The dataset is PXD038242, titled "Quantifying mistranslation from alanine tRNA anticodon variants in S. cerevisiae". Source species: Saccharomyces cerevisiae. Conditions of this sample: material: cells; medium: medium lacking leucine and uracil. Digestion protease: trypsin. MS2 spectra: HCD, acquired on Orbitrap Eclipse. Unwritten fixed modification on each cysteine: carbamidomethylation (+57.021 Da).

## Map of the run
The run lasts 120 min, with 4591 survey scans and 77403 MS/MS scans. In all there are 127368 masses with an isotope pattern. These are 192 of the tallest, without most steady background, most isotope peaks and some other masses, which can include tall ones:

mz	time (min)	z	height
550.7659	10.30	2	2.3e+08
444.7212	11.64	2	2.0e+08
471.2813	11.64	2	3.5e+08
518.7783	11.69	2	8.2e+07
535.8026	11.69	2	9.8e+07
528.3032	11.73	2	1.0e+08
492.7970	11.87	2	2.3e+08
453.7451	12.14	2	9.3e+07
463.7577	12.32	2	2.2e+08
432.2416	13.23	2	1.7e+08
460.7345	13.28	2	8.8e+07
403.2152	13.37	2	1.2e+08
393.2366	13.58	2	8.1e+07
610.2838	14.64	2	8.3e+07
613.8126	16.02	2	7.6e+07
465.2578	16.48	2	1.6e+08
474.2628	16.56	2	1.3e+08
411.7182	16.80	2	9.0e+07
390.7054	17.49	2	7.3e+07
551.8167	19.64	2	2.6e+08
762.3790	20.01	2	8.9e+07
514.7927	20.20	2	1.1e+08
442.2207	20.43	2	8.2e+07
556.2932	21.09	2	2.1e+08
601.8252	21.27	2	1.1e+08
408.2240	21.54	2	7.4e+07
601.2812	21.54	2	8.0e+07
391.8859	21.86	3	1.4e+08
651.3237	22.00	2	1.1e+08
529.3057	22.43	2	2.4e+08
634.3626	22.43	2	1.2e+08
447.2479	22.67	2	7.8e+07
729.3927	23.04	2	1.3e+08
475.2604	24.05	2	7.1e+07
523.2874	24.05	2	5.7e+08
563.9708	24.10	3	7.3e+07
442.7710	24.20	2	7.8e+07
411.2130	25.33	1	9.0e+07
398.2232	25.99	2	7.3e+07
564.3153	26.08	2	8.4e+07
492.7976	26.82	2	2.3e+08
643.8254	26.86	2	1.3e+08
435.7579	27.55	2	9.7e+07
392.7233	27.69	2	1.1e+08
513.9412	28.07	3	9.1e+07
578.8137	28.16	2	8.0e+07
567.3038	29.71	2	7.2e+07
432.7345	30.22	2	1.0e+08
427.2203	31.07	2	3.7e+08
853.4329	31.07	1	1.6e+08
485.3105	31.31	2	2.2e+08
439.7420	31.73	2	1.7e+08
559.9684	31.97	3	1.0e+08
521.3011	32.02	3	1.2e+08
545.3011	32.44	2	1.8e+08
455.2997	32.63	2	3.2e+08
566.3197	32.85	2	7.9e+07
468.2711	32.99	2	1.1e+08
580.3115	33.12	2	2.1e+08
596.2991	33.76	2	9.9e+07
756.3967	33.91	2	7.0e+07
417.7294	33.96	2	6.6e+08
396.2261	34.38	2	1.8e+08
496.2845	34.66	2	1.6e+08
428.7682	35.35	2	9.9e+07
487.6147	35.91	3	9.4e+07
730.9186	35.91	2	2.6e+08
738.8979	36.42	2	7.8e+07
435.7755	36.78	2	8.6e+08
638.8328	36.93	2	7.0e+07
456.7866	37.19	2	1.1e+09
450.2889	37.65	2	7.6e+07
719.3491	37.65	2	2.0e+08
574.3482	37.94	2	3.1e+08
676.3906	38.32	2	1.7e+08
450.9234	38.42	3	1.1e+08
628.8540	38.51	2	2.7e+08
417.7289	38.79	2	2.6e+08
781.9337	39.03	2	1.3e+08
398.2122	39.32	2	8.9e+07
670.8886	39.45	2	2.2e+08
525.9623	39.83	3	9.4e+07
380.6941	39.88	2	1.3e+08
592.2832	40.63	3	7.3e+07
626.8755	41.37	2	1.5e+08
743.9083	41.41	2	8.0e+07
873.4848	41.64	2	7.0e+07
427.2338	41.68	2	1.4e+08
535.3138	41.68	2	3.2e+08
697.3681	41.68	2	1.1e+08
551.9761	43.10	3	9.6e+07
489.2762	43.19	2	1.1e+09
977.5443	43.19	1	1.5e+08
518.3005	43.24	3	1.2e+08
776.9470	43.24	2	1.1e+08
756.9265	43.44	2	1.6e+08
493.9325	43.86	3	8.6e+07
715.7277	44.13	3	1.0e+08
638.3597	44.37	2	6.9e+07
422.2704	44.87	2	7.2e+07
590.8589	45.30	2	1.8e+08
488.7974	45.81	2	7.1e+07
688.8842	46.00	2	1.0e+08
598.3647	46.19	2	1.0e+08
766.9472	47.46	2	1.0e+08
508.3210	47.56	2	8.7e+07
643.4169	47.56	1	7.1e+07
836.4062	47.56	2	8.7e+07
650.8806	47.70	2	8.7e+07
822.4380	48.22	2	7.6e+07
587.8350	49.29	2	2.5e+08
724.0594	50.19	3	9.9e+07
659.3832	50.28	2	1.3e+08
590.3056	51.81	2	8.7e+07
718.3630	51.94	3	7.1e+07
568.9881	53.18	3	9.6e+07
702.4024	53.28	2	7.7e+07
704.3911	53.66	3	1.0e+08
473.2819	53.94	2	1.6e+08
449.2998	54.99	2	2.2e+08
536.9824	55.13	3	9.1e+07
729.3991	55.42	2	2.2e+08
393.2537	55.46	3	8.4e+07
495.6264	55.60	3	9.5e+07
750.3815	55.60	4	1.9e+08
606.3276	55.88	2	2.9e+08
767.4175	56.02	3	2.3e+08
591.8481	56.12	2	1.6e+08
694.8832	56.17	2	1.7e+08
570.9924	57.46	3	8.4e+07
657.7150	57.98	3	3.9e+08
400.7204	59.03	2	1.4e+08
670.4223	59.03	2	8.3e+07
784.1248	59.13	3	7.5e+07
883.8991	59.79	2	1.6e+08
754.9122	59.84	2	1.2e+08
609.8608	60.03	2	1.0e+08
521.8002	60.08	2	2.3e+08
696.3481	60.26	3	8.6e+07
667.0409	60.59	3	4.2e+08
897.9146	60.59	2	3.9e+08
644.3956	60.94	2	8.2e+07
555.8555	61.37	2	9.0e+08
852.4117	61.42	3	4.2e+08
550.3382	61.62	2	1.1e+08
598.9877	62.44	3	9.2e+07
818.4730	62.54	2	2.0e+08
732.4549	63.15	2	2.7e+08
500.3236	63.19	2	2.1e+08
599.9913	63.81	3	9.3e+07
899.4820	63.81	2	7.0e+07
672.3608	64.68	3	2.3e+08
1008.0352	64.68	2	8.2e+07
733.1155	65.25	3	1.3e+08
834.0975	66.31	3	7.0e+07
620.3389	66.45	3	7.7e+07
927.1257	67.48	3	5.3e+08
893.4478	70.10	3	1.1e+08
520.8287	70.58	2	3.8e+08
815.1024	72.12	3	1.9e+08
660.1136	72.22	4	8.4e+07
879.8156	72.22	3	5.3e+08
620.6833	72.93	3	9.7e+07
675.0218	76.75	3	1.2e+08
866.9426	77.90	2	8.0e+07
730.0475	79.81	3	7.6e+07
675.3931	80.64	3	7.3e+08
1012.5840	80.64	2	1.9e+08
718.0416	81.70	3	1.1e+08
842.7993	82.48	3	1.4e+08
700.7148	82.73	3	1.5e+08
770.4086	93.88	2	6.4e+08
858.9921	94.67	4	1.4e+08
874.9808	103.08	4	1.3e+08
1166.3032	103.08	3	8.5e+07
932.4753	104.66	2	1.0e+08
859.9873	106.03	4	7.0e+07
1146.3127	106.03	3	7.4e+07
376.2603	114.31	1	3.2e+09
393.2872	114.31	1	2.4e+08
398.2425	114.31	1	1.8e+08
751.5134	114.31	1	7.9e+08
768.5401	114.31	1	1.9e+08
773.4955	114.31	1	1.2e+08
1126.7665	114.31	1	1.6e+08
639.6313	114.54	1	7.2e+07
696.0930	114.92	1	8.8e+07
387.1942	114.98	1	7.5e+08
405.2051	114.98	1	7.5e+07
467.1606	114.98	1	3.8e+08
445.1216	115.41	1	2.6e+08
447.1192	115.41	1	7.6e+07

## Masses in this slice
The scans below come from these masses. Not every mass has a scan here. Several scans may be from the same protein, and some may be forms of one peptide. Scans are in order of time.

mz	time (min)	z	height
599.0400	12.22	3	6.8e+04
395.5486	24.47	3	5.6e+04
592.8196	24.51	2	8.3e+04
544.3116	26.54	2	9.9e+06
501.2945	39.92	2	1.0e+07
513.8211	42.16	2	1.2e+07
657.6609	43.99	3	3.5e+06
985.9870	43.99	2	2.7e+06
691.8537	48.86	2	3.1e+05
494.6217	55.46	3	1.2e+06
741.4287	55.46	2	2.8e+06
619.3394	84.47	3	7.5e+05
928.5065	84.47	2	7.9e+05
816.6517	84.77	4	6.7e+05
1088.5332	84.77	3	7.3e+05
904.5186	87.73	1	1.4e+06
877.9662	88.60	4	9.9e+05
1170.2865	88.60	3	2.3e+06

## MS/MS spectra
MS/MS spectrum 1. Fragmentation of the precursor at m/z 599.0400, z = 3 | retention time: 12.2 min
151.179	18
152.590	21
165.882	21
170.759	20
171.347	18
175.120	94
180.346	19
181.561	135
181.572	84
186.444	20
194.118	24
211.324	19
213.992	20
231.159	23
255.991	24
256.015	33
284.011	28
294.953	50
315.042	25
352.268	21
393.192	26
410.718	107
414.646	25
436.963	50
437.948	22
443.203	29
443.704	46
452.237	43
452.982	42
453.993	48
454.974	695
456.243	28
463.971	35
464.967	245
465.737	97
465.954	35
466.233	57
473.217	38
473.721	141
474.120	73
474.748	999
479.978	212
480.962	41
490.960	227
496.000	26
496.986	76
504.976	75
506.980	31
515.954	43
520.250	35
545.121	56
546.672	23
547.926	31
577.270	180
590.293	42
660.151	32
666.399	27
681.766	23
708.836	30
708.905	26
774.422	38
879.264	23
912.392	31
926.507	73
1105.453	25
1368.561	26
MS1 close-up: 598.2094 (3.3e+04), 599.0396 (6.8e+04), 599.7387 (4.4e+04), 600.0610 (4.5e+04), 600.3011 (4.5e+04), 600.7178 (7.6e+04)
Fragment annotation: no ion series assigned
Likeliest peptide: no reliable match

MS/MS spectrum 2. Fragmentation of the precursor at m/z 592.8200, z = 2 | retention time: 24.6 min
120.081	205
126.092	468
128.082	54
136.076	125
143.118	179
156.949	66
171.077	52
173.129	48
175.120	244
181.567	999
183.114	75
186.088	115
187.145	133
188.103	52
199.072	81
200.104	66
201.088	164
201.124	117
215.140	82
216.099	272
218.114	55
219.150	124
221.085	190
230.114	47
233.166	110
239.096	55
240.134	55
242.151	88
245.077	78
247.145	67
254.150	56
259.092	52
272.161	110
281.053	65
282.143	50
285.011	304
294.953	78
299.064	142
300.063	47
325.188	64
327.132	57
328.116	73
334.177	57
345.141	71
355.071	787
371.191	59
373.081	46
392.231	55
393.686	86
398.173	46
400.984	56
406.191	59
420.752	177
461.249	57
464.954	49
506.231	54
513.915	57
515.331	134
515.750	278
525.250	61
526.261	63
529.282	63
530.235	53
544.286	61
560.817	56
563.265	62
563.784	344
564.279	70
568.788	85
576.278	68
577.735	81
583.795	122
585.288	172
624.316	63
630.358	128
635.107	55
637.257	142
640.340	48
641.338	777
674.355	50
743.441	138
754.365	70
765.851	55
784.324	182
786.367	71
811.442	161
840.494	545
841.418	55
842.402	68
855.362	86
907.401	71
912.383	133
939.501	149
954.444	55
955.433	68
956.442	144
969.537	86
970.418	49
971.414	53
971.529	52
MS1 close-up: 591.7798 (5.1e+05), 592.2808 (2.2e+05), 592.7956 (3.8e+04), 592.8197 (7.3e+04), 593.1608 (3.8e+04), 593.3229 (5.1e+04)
Fragment annotation:
175.120 → y1 +R
515.331 → y3 +K(ac)K(ac)
630.358 → y4 +D
743.441 → y5 +L
840.494 → y6 +P
420.752 → y6^2+
969.537 → y7 +E
216.099 → b2 +TN
345.141 → b3 +E
199.072 → b2-17
327.132 → b3-18
328.116 → b3-17
188.103 → a2
126.092 → imm. K(ac)-17
143.118 → imm. K(ac)
Likeliest peptide: TNEPLDK(ac)K(ac)R [fairly high, 90%]
Protein: Succinate dehydrogenase assembly factor 2, mitochondrial (SDH5, Q08230)

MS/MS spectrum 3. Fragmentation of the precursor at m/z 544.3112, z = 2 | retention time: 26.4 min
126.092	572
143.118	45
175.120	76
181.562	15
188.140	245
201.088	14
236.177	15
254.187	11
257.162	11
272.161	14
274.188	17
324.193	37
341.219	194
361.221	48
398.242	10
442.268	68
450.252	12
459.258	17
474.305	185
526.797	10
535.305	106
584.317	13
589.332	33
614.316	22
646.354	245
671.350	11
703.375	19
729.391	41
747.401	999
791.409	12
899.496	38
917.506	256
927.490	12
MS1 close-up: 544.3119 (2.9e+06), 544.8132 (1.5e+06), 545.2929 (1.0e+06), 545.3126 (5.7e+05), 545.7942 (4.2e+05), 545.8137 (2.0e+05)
Fragment annotation:
175.120 → y1 +R
274.188 → y2 +V
361.221 → y3 +S
474.305 → y4 +L
589.332 → y5 +D
646.354 → y6 +G
747.401 → y7 +T
917.506 → y8 +K(ac)
459.258 → y8^2+
341.219 → b2 +K(ac)K(ac)
442.268 → b3 +T
614.316 → b5 +GD
257.162 → y2-17
729.391 → y7-18
899.496 → y8-18
450.252 → y8-18^2+
324.193 → b2-17
143.118 → a1
535.305 → parent-18^2+
272.161 → internal-K(ac)T
126.092 → imm. K(ac)-17
Likeliest peptide: K(ac)K(ac)TGDLSVR [fairly high, 90%]
Protein: V-type proton ATPase subunit C (VMA5, P31412)

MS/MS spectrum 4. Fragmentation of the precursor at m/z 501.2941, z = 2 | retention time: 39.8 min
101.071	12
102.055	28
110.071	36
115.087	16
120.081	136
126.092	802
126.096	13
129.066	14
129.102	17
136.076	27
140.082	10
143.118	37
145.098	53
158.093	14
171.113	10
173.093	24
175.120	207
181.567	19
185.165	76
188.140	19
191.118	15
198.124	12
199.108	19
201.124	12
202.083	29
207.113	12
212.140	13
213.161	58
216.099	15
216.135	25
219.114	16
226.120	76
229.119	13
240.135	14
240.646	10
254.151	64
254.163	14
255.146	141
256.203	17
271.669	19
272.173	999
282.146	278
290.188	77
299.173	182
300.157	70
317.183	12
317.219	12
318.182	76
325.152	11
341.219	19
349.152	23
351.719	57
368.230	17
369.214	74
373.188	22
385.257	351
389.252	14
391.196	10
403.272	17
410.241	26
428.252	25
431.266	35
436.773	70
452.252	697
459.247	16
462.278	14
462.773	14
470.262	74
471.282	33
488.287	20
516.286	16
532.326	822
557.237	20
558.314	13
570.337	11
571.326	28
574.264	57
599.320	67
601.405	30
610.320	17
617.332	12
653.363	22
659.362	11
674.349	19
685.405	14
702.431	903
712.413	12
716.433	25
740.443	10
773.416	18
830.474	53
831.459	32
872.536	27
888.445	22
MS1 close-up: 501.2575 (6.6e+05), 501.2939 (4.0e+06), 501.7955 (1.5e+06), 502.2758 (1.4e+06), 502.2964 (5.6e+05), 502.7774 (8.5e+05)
Fragment annotation:
175.120 → y1 +R
272.173 → y2 +P
385.257 → y3 +I
532.326 → y4 +F
702.431 → y5 +K(ac)
351.719 → y5^2+
872.536 → y6 +K(ac)
436.773 → y6^2+
300.157 → b2 +EK(ac)
470.262 → b3 +K(ac)
617.332 → b4 +F
158.093 → y1-17
254.163 → y2-18
255.146 → y2-17
368.230 → y3-17
685.405 → y5-17
282.146 → b2-18
452.252 → b3-18
599.320 → b4-18
102.055 → a1
290.188 → internal-K(ac)F-28
318.182 → internal-K(ac)F
341.219 → internal-K(ac)K(ac)
431.266 → internal-K(ac)FI
488.287 → internal-K(ac)K(ac)F
120.081 → imm. F
126.092 → imm. K(ac)-17
143.118 → imm. K(ac)
Likeliest peptide: EK(ac)K(ac)FIPR [fairly high, 90%]
Protein: V-type proton ATPase subunit C (VMA5, P31412)

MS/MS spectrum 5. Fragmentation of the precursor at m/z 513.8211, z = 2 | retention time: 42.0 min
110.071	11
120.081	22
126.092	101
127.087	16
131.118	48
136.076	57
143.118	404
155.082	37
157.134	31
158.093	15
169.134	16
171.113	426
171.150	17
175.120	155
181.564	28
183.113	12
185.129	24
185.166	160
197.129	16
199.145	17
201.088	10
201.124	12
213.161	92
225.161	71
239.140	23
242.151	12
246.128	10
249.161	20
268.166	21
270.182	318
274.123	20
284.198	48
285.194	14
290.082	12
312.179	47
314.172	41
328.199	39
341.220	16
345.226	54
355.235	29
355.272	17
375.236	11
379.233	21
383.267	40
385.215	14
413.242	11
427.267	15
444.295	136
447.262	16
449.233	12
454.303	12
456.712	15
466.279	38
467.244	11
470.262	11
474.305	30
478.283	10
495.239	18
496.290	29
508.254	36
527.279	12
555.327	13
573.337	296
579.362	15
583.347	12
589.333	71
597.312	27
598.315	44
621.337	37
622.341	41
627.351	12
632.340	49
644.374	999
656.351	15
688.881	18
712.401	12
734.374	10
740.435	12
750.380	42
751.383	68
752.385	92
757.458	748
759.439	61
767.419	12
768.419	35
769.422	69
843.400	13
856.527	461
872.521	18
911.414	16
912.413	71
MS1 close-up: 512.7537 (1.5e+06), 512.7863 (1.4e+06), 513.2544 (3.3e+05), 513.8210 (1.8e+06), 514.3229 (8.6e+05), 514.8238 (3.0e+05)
Fragment annotation:
175.120 → y1 +R
345.226 → y2 +K(ac)
444.295 → y3 +V
573.337 → y4 +E
644.374 → y5 +A
757.458 → y6 +L
379.233 → y6^2+
856.527 → y7 +V
171.113 → b2 +AV
270.182 → b3 +V
383.267 → b4 +L
454.303 → b5 +A
583.347 → b6 +E
158.093 → y1-17
328.199 → y2-17
427.267 → y3-17
555.327 → y4-18
627.351 → y5-17
740.435 → y6-17
143.118 → a2
355.272 → a4
157.134 → internal-LA-28
171.150 → internal-VV-28
185.129 → internal-LA
185.166 → internal-VL-28
199.145 → internal-VV
201.088 → internal-AE
213.161 → internal-VL
284.198 → internal-VLA
314.172 → internal-LAE
413.242 → internal-VLAE
470.262 → internal-AEVK(ac)
126.092 → imm. K(ac)-17
Likeliest peptide: AVVLAEVK(ac)R [high, 99%]
Protein: Multifunctional tryptophan biosynthesis protein (TRP3, P00937)

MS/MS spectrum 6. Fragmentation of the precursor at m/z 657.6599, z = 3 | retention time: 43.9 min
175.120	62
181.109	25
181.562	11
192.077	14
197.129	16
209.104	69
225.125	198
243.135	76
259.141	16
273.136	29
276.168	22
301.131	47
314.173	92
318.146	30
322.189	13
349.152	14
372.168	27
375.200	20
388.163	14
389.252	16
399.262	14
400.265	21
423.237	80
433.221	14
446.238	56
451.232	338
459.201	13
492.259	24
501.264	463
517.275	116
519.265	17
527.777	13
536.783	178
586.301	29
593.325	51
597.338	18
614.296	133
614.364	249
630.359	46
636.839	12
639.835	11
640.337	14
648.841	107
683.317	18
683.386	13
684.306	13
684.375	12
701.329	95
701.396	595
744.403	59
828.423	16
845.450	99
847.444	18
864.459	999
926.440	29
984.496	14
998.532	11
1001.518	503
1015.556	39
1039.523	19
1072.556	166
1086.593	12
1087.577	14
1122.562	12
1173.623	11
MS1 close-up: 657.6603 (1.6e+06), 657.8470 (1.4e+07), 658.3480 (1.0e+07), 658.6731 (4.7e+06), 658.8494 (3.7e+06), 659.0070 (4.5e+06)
Fragment annotation:
175.120 → y1 +R
375.200 → y3 +AE
446.238 → y4 +A
517.275 → y5 +A
259.141 → y5^2+
630.359 → y6 +L
744.403 → y7 +N
845.450 → y8 +T
1015.556 → y9 +K(ac)
1086.593 → y10 +A
1173.623 → y11 +S
684.306 → b6
828.423 → y8-17
998.532 → y9-17
318.146 → b3-18
Likeliest peptide: ATYANYNSAK(ac)TNLAAAER [fairly high, 90%]
Protein: V-type proton ATPase subunit C (VMA5, P31412)

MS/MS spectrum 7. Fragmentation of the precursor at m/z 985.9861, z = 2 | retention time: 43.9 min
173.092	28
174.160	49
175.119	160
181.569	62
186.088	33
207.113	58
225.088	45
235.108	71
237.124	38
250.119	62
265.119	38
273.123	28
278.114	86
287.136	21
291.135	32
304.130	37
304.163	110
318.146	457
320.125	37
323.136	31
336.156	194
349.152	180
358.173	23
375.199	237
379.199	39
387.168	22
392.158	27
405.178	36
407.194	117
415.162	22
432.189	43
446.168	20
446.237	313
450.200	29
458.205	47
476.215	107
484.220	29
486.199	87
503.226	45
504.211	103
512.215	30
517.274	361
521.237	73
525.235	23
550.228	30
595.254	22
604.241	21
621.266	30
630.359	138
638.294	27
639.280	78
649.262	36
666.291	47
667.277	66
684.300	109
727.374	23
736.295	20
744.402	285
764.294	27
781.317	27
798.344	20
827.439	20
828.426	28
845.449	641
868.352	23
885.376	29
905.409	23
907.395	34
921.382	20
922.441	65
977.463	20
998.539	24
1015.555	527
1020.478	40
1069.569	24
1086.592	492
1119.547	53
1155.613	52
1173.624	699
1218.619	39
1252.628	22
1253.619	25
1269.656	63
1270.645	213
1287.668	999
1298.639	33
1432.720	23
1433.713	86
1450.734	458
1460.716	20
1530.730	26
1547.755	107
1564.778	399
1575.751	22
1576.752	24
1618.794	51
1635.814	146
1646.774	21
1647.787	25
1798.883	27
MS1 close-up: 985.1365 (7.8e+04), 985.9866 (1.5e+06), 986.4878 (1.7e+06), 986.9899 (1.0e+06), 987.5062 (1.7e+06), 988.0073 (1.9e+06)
The same neutral mass as scan 6, in a different charge state and at about the same time. The peaks in common include that scan's y4, y5, y6, y7, y8, y9, y10 and y11.
Fragment annotation:
175.119 → y1 +R
304.163 → y2 +E
375.199 → y3 +A
446.237 → y4 +A
517.274 → y5 +A
630.359 → y6 +L
744.402 → y7 +N
845.449 → y8 +T
1015.555 → y9 +K(ac)
1086.592 → y10 +A
1173.624 → y11 +S
1287.668 → y12 +N
1450.734 → y13 +Y
1564.778 → y14 +N
1635.814 → y15 +A
1798.883 → y16 +Y
173.092 → b2 +AT
336.156 → b3 +Y
407.194 → b4 +A
521.237 → b5 +N
684.300 → b6 +Y
798.344 → b7 +N
885.376 → b8 +S
287.136 → y2-17
358.173 → y3-17
727.374 → y7-17
827.439 → y8-18
828.426 → y8-17
1069.569 → y10-17
1155.613 → y11-18
1269.656 → y12-18
1270.645 → y12-17
1432.720 → y13-18
1433.713 → y13-17
1547.755 → y14-17
1618.794 → y15-17
318.146 → b3-18
503.226 → b5-18
504.211 → b5-17
666.291 → b6-18
667.277 → b6-17
781.317 → b7-17
868.352 → b8-17
379.199 → a4
977.463 → parent-17^2+
186.088 → internal-AN
207.113 → internal-YA-28
235.108 → internal-YA
237.124 → internal-TY-28
250.119 → internal-NY-28
265.119 → internal-TY
278.114 → internal-NY
349.152 → internal-YAN
392.158 → internal-NYN
450.200 → internal-TYAN
512.215 → internal-YANY
Likeliest peptide: ATYANYNSAK(ac)TNLAAAER [high, 99%]
Protein: V-type proton ATPase subunit C (VMA5, P31412)

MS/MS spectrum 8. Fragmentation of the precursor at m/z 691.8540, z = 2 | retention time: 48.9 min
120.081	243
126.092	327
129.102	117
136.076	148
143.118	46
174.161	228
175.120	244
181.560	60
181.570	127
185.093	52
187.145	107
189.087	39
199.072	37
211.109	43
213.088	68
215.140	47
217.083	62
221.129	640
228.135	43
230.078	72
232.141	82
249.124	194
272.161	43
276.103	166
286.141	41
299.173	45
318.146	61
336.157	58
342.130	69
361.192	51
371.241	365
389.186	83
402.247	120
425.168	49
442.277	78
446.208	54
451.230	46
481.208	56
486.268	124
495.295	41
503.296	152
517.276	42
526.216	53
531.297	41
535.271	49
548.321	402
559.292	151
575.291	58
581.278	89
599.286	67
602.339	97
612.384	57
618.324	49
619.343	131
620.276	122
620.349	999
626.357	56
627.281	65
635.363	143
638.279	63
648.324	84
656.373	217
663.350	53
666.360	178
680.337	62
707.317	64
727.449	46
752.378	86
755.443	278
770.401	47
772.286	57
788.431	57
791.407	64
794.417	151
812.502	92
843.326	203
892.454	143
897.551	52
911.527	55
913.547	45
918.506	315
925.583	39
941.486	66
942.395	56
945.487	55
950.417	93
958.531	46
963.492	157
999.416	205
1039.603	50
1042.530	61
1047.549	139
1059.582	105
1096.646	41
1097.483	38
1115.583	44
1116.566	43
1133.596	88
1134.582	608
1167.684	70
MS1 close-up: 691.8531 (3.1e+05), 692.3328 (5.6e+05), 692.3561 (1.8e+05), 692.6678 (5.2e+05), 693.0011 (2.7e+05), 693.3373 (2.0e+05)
Fragment annotation:
175.120 → y1 +R
371.241 → y3 +PV
486.268 → y4 +D
656.373 → y5 +K(ac)
755.443 → y6 +V
918.506 → y7 +Y
1047.549 → y8 +E
1134.582 → y9 +S
249.124 → b2 +TF
336.157 → b3 +S
1116.566 → y9-18
318.146 → b3-18
221.129 → a2
120.081 → imm. F
126.092 → imm. K(ac)-17
136.076 → imm. Y
143.118 → imm. K(ac)
Likeliest peptide: TFSEYVK(ac)DPVR [high, 99%]
Protein: Putative multicopper oxidase GMC1 (GMC1, Q04399)
Further peaks fit a co-eluting peptide: CHLNSCAVGIATQDPYLR [z=3] - y4 548.321, y5 663.350, b6 772.286, y6 791.407, b7 843.326, y7 892.454, b8 942.395, y8 963.492, b9 999.416, y10 1133.596

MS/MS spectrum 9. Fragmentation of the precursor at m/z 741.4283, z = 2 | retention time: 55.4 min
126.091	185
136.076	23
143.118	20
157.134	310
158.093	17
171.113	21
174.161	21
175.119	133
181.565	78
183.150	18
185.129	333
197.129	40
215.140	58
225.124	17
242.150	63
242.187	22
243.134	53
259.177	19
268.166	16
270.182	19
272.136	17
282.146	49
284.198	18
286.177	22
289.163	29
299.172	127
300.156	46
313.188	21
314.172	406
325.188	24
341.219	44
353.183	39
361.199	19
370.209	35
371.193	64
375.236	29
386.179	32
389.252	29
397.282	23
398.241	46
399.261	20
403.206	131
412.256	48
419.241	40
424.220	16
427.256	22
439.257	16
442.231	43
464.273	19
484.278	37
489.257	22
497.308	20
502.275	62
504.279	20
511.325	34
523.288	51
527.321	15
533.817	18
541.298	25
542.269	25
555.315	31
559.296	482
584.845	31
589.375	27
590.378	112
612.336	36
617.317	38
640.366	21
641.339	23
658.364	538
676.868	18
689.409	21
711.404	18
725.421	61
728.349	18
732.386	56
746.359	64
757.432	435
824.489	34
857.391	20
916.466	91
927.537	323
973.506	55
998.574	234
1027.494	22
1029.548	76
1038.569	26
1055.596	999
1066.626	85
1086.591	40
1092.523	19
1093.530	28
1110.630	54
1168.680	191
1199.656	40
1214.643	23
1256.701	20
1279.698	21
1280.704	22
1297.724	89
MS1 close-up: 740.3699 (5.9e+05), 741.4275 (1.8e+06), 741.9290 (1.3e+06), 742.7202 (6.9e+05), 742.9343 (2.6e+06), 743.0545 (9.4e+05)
Fragment annotation:
175.119 → y1 +R
289.163 → y2 +N
403.206 → y3 +N
502.275 → y4 +V
559.296 → y5 +G
658.364 → y6 +V
757.432 → y7 +V
927.537 → y8 +K(ac)
464.273 → y8^2+
998.574 → y9 +A
1055.596 → y10 +G
1168.680 → y11 +I
584.845 → y11^2+
1297.724 → y12 +E
185.129 → b2 +AL
314.172 → b3 +E
427.256 → b4 +I
484.278 → b5 +G
555.315 → b6 +A
725.421 → b7 +K(ac)
824.489 → b8 +V
158.093 → y1-17
272.136 → y2-17
386.179 → y3-17
542.269 → y5-17
641.339 → y6-17
1038.569 → y10-17
1280.704 → y12-17
640.366 → y12-18^2+
157.134 → a2
286.177 → a3
399.261 → a4
527.321 → a6
171.113 → internal-IG
215.140 → internal-LE-28
225.124 → internal-LE-18
242.150 → internal-AK(ac)
242.187 → internal-K(ac)V-28
243.134 → internal-LE
270.182 → internal-K(ac)V
282.146 → internal-EIG-18
299.172 → internal-GAK(ac)
300.156 → internal-EIG
341.219 → internal-AK(ac)V
370.209 → internal-VGVN
371.193 → internal-EIGA
398.241 → internal-GAK(ac)V
412.256 → internal-IGAK(ac)
126.091 → imm. K(ac)-17
143.118 → imm. K(ac)
Likeliest peptide: ALEIGAK(ac)VVGVNNR [high, 99%]
Protein: Multifunctional tryptophan biosynthesis protein (TRP3, P00937)

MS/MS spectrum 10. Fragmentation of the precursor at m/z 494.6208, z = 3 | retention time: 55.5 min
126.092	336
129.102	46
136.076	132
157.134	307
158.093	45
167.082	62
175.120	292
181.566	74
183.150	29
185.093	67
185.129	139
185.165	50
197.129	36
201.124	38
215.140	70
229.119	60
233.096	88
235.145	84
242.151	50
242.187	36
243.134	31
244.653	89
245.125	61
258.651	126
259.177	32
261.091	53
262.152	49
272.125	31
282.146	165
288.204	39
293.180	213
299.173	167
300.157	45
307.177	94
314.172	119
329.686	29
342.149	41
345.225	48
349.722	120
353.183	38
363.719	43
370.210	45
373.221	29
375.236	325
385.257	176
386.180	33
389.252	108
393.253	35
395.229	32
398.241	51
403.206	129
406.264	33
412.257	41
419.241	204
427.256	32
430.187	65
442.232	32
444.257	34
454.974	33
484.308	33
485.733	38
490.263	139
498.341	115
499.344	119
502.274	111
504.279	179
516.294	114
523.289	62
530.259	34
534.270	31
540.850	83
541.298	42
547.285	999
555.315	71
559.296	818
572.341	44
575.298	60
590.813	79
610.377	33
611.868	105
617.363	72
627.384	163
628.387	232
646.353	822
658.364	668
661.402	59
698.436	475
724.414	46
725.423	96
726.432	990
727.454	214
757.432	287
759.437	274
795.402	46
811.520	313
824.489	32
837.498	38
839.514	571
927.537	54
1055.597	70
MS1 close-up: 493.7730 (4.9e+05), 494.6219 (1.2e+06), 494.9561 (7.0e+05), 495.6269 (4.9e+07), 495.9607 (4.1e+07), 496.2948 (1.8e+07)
Same neutral mass as scan 9, in a different charge state and at about the same time. Recurring here: scan 9's y1, y3, y4, y5, y6, y7, y8 and y10.
Fragment annotation:
175.120 → y1 +R
403.206 → y3 +NN
502.274 → y4 +V
559.296 → y5 +G
658.364 → y6 +V
329.686 → y6^2+
757.432 → y7 +V
927.537 → y8 +K(ac)
1055.597 → y10 +GA
185.129 → b2 +AL
314.172 → b3 +E
427.256 → b4 +I
555.315 → b6 +GA
725.423 → b7 +K(ac)
824.489 → b8 +V
158.093 → y1-17
386.180 → y3-17
157.134 → a2
242.151 → internal-IGA
282.146 → internal-EIG-18
299.173 → internal-GAK(ac)
300.157 → internal-EIG
370.210 → internal-VGVN
398.241 → internal-GAK(ac)V
412.257 → internal-IGAK(ac)
126.092 → imm. K(ac)-17
Likeliest peptide: ALEIGAK(ac)VVGVNNR [high, 99%]
Protein: Multifunctional tryptophan biosynthesis protein (TRP3, P00937)

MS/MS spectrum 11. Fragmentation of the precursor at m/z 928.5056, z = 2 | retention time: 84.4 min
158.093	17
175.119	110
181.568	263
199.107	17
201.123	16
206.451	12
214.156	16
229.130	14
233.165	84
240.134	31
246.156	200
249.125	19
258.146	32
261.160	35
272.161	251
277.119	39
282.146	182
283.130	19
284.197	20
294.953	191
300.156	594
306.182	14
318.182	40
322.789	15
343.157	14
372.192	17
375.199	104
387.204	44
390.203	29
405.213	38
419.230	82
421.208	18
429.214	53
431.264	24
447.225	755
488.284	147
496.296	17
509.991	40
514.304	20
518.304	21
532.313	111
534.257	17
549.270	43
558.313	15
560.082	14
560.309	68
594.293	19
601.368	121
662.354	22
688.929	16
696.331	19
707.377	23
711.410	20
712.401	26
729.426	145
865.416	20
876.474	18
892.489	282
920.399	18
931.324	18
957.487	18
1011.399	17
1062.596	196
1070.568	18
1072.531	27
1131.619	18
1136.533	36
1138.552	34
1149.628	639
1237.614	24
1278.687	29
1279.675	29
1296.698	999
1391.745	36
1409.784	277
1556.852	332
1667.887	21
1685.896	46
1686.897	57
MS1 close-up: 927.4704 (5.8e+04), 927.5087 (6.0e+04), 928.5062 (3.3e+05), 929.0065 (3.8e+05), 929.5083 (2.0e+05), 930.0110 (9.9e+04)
Fragment annotation:
175.119 → y1 +R
246.156 → y2 +A
375.199 → y3 +E
488.284 → y4 +L
601.368 → y5 +I
729.426 → y6 +Q
892.489 → y7 +Y
1062.596 → y8 +K(ac)
1149.628 → y9 +S
1296.698 → y10 +F
1409.784 → y11 +I
1556.852 → y12 +F
1685.896 → y13 +E
300.156 → b2 +K(ac)E
447.225 → b3 +F
560.309 → b4 +I
707.377 → b5 +F
158.093 → y1-17
229.130 → y2-17
711.410 → y6-18
712.401 → y6-17
1131.619 → y9-18
1278.687 → y10-18
1279.675 → y10-17
1667.887 → y13-18
282.146 → b2-18
283.130 → b2-17
429.214 → b3-18
272.161 → a2
419.230 → a3
532.313 → a4
233.165 → internal-FI-28
240.134 → internal-SK(ac)-18
249.125 → internal-EF-28
258.146 → internal-SK(ac)
261.160 → internal-FI
277.119 → internal-EF
372.192 → internal-EFI-18
387.204 → internal-FSK(ac)-18
390.203 → internal-EFI
405.213 → internal-FSK(ac)
421.208 → internal-SK(ac)Y
549.270 → internal-SK(ac)YQ
1686.897 → y13 iso1
Likeliest peptide: K(ac)EFIFSK(ac)YQILEAR [fairly high, 90%]
Protein: Multifunctional tryptophan biosynthesis protein (TRP3, P00937)

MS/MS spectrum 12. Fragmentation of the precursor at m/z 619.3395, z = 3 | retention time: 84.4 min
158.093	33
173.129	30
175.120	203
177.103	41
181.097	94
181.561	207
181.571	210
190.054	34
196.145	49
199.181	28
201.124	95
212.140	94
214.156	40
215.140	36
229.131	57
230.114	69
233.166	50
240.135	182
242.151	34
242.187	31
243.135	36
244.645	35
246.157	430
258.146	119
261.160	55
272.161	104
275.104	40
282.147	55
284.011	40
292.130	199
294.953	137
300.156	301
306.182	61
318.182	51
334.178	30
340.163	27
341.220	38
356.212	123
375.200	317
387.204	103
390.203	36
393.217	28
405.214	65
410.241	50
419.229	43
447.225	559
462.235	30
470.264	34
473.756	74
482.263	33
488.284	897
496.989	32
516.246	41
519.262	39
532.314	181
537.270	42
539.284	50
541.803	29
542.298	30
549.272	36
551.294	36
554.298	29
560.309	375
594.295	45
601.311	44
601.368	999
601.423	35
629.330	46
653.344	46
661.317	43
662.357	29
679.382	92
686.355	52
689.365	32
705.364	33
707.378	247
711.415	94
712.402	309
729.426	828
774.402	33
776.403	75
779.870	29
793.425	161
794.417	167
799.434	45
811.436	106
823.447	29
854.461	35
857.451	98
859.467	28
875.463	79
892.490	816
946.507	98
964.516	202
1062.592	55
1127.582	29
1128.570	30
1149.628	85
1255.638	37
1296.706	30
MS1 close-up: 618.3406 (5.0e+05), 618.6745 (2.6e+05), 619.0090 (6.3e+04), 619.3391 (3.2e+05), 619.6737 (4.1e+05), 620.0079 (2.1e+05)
Fragment annotation:
175.120 → y1 +R
246.157 → y2 +A
375.200 → y3 +E
488.284 → y4 +L
244.645 → y4^2+
601.368 → y5 +I
729.426 → y6 +Q
892.490 → y7 +Y
1062.592 → y8 +K(ac)
1149.628 → y9 +S
1296.706 → y10 +F
300.156 → b2 +K(ac)E
447.225 → b3 +F
560.309 → b4 +I
707.378 → b5 +F
794.417 → b6 +S
964.516 → b7 +K(ac)
1127.582 → b8 +Y
1255.638 → b9 +Q
158.093 → y1-17
229.131 → y2-17
711.415 → y6-18
712.402 → y6-17
356.212 → y6-18^2+
875.463 → y7-17
282.147 → b2-18
542.298 → b4-18
689.365 → b5-18
776.403 → b6-18
946.507 → b7-18
473.756 → b7-18^2+
272.161 → a2
419.229 → a3
532.314 → a4
679.382 → a5
214.156 → internal-QI-28
215.140 → internal-LE-28
233.166 → internal-FI-28
240.135 → internal-SK(ac)-18
242.151 → internal-QI
243.135 → internal-LE
258.146 → internal-SK(ac)
261.160 → internal-FI
292.130 → internal-YQ
306.182 → internal-K(ac)Y-28
334.178 → internal-K(ac)Y
387.204 → internal-FSK(ac)-18
390.203 → internal-EFI
405.214 → internal-FSK(ac)
462.235 → internal-K(ac)YQ
537.270 → internal-EFIF
549.272 → internal-SK(ac)YQ
Likeliest peptide: K(ac)EFIFSK(ac)YQILEAR [very low, 30%]; else (ac)-KEFIFSK(ac)YQILEAR [very low, 20%]
Protein: Multifunctional tryptophan biosynthesis protein (TRP3, P00937), if the peptide is right

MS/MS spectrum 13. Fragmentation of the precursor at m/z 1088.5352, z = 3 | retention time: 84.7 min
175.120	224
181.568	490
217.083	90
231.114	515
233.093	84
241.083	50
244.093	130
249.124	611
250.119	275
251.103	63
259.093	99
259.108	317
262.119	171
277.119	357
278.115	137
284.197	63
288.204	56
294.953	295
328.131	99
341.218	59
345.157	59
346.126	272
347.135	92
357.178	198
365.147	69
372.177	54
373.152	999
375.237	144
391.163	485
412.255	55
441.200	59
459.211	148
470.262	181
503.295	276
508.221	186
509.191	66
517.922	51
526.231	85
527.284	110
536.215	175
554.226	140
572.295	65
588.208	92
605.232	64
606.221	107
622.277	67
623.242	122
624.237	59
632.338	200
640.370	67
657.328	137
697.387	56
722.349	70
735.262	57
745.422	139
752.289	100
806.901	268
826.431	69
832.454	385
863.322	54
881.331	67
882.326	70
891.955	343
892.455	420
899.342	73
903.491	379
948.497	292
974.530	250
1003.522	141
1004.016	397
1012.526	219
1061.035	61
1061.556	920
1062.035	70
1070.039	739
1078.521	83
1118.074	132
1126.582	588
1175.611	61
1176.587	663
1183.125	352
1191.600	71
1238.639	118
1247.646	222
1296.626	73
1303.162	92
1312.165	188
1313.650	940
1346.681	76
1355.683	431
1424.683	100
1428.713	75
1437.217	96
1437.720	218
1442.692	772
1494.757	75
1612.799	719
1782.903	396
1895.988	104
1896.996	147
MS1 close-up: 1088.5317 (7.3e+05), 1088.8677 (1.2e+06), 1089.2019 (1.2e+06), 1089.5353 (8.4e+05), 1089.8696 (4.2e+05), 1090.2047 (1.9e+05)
Fragment annotation:
175.120 → y1 +R
288.204 → y2 +L
375.237 → y3 +S
503.295 → y4 +Q
632.338 → y5 +E
745.422 → y6 +L
832.454 → y7 +S
903.491 → y8 +A
974.530 → y9 +A
1061.556 → y10 +S
1176.587 → y11 +D
1313.650 → y12 +H
657.328 → y12^2+
1442.692 → y13 +E
1612.799 → y14 +K(ac)
806.901 → y14^2+
1782.903 → y15 +K(ac)
891.955 → y15^2+
1895.988 → y16 +L
948.497 → y16^2+
1012.526 → y17^2+ +Q
1070.039 → y18^2+ +D
1126.582 → y19^2+ +I
1183.125 → y20^2+ +L
1247.646 → y21^2+ +E
1312.165 → y22^2+ +E
1355.683 → y23^2+ +S
1437.217 → y24^2+ +Y
277.119 → b2 +EF
391.163 → b3 +N
554.226 → b4 +Y
899.342 → b7 +SEE
1296.626 → y12-17
1424.683 → y13-18
1003.522 → y17-18^2+
1004.016 → y17-17^2+
1061.035 → y18-18^2+
1118.074 → y19-17^2+
1238.639 → y21-18^2+
1303.162 → y22-18^2+
1346.681 → y23-18^2+
1428.713 → y24-17^2+
259.108 → b2-18
373.152 → b3-18
536.215 → b4-18
623.242 → b5-18
624.237 → b5-17
752.289 → b6-18
881.331 → b7-18
249.124 → a2
526.231 → a4
217.083 → internal-SE
233.093 → internal-YS-18
241.083 → internal-EE-18
244.093 → internal-DQ
250.119 → internal-NY-28
251.103 → internal-YS
259.093 → internal-EE
262.119 → internal-FN
278.115 → internal-NY
284.197 → internal-LK(ac)
341.218 → internal-K(ac)K(ac)
346.126 → internal-SEE
347.135 → internal-NYS-18
357.178 → internal-IDQ
365.147 → internal-NYS
372.177 → internal-EEL
412.255 → internal-QLK(ac)
459.211 → internal-SEEL
470.262 → internal-K(ac)K(ac)E
509.191 → internal-YSEE
527.284 → internal-DQLK(ac)
892.455 → y15^2+ iso1
1437.720 → y24^2+ iso1
1896.996 → y16 iso1
Likeliest peptide: EFNYSEELIDQLK(ac)K(ac)EHDSAASLEQSLR [fairly high, 90%]
Protein: V-type proton ATPase subunit C (VMA5, P31412)

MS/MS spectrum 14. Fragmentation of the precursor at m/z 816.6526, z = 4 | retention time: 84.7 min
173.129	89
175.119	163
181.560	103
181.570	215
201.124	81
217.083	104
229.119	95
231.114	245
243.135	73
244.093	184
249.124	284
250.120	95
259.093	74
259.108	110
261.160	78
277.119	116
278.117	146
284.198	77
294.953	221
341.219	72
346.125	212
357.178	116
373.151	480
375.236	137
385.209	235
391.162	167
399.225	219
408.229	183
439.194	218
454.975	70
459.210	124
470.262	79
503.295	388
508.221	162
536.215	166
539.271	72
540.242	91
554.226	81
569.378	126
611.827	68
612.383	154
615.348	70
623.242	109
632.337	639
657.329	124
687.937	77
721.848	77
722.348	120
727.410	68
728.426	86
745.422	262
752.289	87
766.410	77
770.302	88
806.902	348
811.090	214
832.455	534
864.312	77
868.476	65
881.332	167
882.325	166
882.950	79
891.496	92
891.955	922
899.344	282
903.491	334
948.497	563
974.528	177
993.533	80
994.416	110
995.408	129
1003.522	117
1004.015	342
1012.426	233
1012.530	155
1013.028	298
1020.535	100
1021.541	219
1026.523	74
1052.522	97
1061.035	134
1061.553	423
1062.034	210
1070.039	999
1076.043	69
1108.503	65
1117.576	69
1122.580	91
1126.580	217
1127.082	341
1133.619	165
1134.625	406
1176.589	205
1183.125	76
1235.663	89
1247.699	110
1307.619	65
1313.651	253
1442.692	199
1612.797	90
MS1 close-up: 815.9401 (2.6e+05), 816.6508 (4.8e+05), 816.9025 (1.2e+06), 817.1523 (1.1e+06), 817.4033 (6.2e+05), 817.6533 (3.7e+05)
The same neutral mass as scan 13, at another charge and at about the same time. Shared peaks include that scan's y14, y14^2+, y15^2+, y16^2+, y17^2+, y18^2+, y19^2+ and y20^2+.
Fragment annotation:
175.119 → y1 +R
375.236 → y3 +SL
503.295 → y4 +Q
632.337 → y5 +E
745.422 → y6 +L
832.455 → y7 +S
903.491 → y8 +A
974.528 → y9 +A
1061.553 → y10 +S
1176.589 → y11 +D
1313.651 → y12 +H
657.329 → y12^2+
1442.692 → y13 +E
721.848 → y13^2+
1612.797 → y14 +K(ac)
806.902 → y14^2+
891.955 → y15^2+ +K(ac)
948.497 → y16^2+ +L
1012.530 → y17^2+ +Q
1070.039 → y18^2+ +D
1126.580 → y19^2+ +I
1183.125 → y20^2+ +L
277.119 → b2 +EF
391.162 → b3 +N
554.226 → b4 +Y
770.302 → b6 +SE
899.344 → b7 +E
1012.426 → b8 +L
727.410 → y6-18
882.950 → y15-18^2+
1003.522 → y17-18^2+
1004.015 → y17-17^2+
1061.035 → y18-18^2+
1117.576 → y19-18^2+
259.108 → b2-18
373.151 → b3-18
536.215 → b4-18
623.242 → b5-18
752.289 → b6-18
881.332 → b7-18
882.325 → b7-17
994.416 → b8-18
995.408 → b8-17
1307.619 → b22-18^2+
249.124 → a2
173.129 → internal-SL-28
201.124 → internal-SL
217.083 → internal-SE
229.119 → internal-ID
243.135 → internal-EL
244.093 → internal-DQ
259.093 → internal-EE
284.198 → internal-LK(ac)
341.219 → internal-K(ac)K(ac)
346.125 → internal-SEE
357.178 → internal-IDQ
459.210 → internal-SEEL
470.262 → internal-K(ac)K(ac)E
722.348 → y13^2+ iso1
1013.028 → y17^2+ iso1
1127.082 → y19^2+ iso1
Likeliest peptide: EFNYSEELIDQLK(ac)K(ac)EHDSAASLEQSLR [fairly high, 90%]
Protein: V-type proton ATPase subunit C (VMA5, P31412)

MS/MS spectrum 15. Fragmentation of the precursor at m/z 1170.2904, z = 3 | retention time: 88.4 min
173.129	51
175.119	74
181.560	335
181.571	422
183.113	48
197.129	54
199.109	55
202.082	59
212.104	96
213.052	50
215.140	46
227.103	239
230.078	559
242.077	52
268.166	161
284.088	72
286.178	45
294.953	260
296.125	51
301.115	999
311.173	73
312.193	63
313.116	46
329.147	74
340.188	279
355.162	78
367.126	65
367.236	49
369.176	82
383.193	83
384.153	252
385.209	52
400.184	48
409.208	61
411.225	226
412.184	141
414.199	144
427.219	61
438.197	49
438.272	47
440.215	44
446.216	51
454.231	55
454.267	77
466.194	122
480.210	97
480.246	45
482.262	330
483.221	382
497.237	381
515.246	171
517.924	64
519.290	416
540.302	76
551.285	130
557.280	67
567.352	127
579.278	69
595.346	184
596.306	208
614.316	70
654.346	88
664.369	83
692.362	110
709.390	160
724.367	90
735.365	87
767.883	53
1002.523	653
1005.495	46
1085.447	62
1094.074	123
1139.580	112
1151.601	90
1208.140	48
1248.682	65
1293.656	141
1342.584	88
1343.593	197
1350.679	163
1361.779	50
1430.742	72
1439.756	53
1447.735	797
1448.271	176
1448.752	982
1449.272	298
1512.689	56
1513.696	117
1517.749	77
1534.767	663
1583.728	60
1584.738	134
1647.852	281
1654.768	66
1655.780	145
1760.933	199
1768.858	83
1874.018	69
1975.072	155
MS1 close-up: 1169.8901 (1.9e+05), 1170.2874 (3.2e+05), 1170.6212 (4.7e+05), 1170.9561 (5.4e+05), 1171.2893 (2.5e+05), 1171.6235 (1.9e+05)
Fragment annotation:
175.119 → y1 +R
519.290 → y5
735.365 → y7 +TD
1002.523 → y9 +PK(ac)
1139.580 → y10 +H
1293.656 → y12 +PG
1350.679 → y13 +G
1447.735 → y14 +P
724.367 → y14^2+
767.883 → y15^2+ +S
1647.852 → y16 +I
1760.933 → y17 +L
1874.018 → y18 +L
1094.074 → y21^2+ +PDT
1448.271 → y28^2+
230.078 → b2 +ND
301.115 → b3 +A
414.199 → b4 +I
515.246 → b5 +T
614.316 → b6 +V
1534.767 → b15
1975.072 → b19
1439.756 → y28-17^2+
213.052 → b2-17
284.088 → b3-17
497.237 → b5-18
596.306 → b6-18
1517.749 → b15-17
202.082 → a2
197.129 → internal-VP
199.109 → internal-PE-28
212.104 → internal-NP
215.140 → internal-IT
227.103 → internal-PE
268.166 → internal-PK(ac)
286.178 → internal-AIT
340.188 → internal-PEI
385.209 → internal-EIAA
411.225 → internal-PEIA
427.219 → internal-TVPE
440.215 → internal-LNPD
446.216 → internal-PGPGH
482.262 → internal-PEIAA
540.302 → internal-PDTLL
595.346 → internal-PEIAAL
Likeliest peptide: NDAITVPEIAALNPDTLLISPGPGHPK(ac)TDSGISR [high, 99%]
Protein: Multifunctional tryptophan biosynthesis protein (TRP3, P00937)

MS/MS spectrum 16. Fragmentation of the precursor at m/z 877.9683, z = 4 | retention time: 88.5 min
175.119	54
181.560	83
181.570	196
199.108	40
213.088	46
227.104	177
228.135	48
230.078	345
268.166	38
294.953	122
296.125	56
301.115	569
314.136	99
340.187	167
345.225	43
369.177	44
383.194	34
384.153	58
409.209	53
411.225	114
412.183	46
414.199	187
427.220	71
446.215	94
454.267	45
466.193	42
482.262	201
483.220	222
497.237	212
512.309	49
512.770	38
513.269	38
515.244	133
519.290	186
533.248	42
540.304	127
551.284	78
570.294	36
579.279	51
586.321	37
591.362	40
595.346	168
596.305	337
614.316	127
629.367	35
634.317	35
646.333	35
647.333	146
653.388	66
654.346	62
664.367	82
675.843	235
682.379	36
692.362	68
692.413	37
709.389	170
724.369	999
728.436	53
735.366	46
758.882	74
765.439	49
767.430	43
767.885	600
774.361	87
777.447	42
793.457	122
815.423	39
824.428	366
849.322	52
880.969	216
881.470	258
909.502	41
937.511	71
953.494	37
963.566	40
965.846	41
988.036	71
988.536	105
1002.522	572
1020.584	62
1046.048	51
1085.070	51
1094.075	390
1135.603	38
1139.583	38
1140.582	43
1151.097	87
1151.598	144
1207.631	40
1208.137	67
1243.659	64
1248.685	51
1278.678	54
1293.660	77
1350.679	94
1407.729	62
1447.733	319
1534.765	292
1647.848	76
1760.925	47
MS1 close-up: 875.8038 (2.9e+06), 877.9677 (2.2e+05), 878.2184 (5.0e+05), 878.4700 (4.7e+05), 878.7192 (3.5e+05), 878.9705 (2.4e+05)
Same neutral mass as scan 15, in a different charge state and at about the same time. Shared peaks include scan 15's y12, y13, y14, y14^2+, y15^2+, y16, y17 and y21^2+.
Fragment annotation:
175.119 → y1 +R
519.290 → y5
634.317 → y6 +D
735.366 → y7 +T
1002.522 → y9 +PK(ac)
1139.583 → y10 +H
570.294 → y10^2+
1293.660 → y12 +PG
647.333 → y12^2+
1350.679 → y13 +G
675.843 → y13^2+
1447.733 → y14 +P
724.369 → y14^2+
767.885 → y15^2+ +S
1647.848 → y16 +I
824.428 → y16^2+
1760.925 → y17 +L
880.969 → y17^2+
937.511 → y18^2+ +L
988.036 → y19^2+ +T
1094.075 → y21^2+ +PD
1151.097 → y22^2+ +N
1207.631 → y23^2+ +L
1278.678 → y25^2+ +AA
965.846 → y28^3+ +PEI
230.078 → b2 +ND
301.115 → b3 +A
414.199 → b4 +I
515.244 → b5 +T
614.316 → b6 +V
953.494 → b9 +PEI
1534.765 → b15
758.882 → y15-18^2+
815.423 → y16-18^2+
1085.070 → y21-18^2+
497.237 → b5-18
596.305 → b6-18
586.321 → a6
199.108 → internal-PE-28
213.088 → internal-PD
227.104 → internal-PE
228.135 → internal-LN
268.166 → internal-PK(ac)
296.125 → internal-PDT-18
314.136 → internal-PDT
340.187 → internal-PEI
411.225 → internal-PEIA
427.220 → internal-TVPE
446.215 → internal-PGPGH
482.262 → internal-PEIAA
540.304 → internal-PDTLL
595.346 → internal-PEIAAL
653.388 → internal-PDTLLI
881.470 → y17^2+ iso1
988.536 → y19^2+ iso1
1140.582 → y10 iso1
1151.598 → y22^2+ iso1
1208.137 → y23^2+ iso1
Likeliest peptide: NDAITVPEIAALNPDTLLISPGPGHPK(ac)TDSGISR [high, 99%]
Protein: Multifunctional tryptophan biosynthesis protein (TRP3, P00937)

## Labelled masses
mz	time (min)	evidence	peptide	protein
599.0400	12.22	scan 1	unknown	-
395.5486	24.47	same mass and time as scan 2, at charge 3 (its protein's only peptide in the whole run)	TNEPLDK(ac)K(ac)R	SDH5 (rests on one peptide)
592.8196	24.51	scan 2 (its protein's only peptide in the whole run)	TNEPLDK(ac)K(ac)R	SDH5 (rests on one peptide)
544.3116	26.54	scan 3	K(ac)K(ac)TGDLSVR	VMA5
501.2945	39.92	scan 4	EK(ac)K(ac)FIPR	VMA5
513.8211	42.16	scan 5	AVVLAEVK(ac)R	TRP3
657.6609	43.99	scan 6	ATYANYNSAK(ac)TNLAAAER	VMA5
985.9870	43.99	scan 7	ATYANYNSAK(ac)TNLAAAER	VMA5
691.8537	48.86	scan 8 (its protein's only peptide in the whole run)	TFSEYVK(ac)DPVR	GMC1 (rests on one peptide)
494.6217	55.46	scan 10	ALEIGAK(ac)VVGVNNR	TRP3
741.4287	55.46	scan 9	ALEIGAK(ac)VVGVNNR	TRP3
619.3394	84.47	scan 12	K(ac)EFIFSK(ac)YQILEAR (only a guess)	TRP3, if the peptide is right
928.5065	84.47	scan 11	K(ac)EFIFSK(ac)YQILEAR	TRP3
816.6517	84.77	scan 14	EFNYSEELIDQLK(ac)K(ac)EHDSAASLEQSLR	VMA5
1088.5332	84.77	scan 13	EFNYSEELIDQLK(ac)K(ac)EHDSAASLEQSLR	VMA5
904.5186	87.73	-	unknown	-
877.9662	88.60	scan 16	NDAITVPEIAALNPDTLLISPGPGHPK(ac)TDSGISR	TRP3
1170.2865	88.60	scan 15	NDAITVPEIAALNPDTLLISPGPGHPK(ac)TDSGISR	TRP3

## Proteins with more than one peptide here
- Scans 3, 4, 6, 7, 13 and 14: 4 peptides of V-type proton ATPase subunit C (VMA5, P31412). These scans cover residues 147-173 and 252-285 of its 392 residues.
- Scans 5, 9, 10, 11, 15 and 16: 4 peptides of Multifunctional tryptophan biosynthesis protein (TRP3, P00937). These scans cover residues 43-76, 268-276, 343-356 and 402-415 of its 484 residues. Scan 12 may belong here too.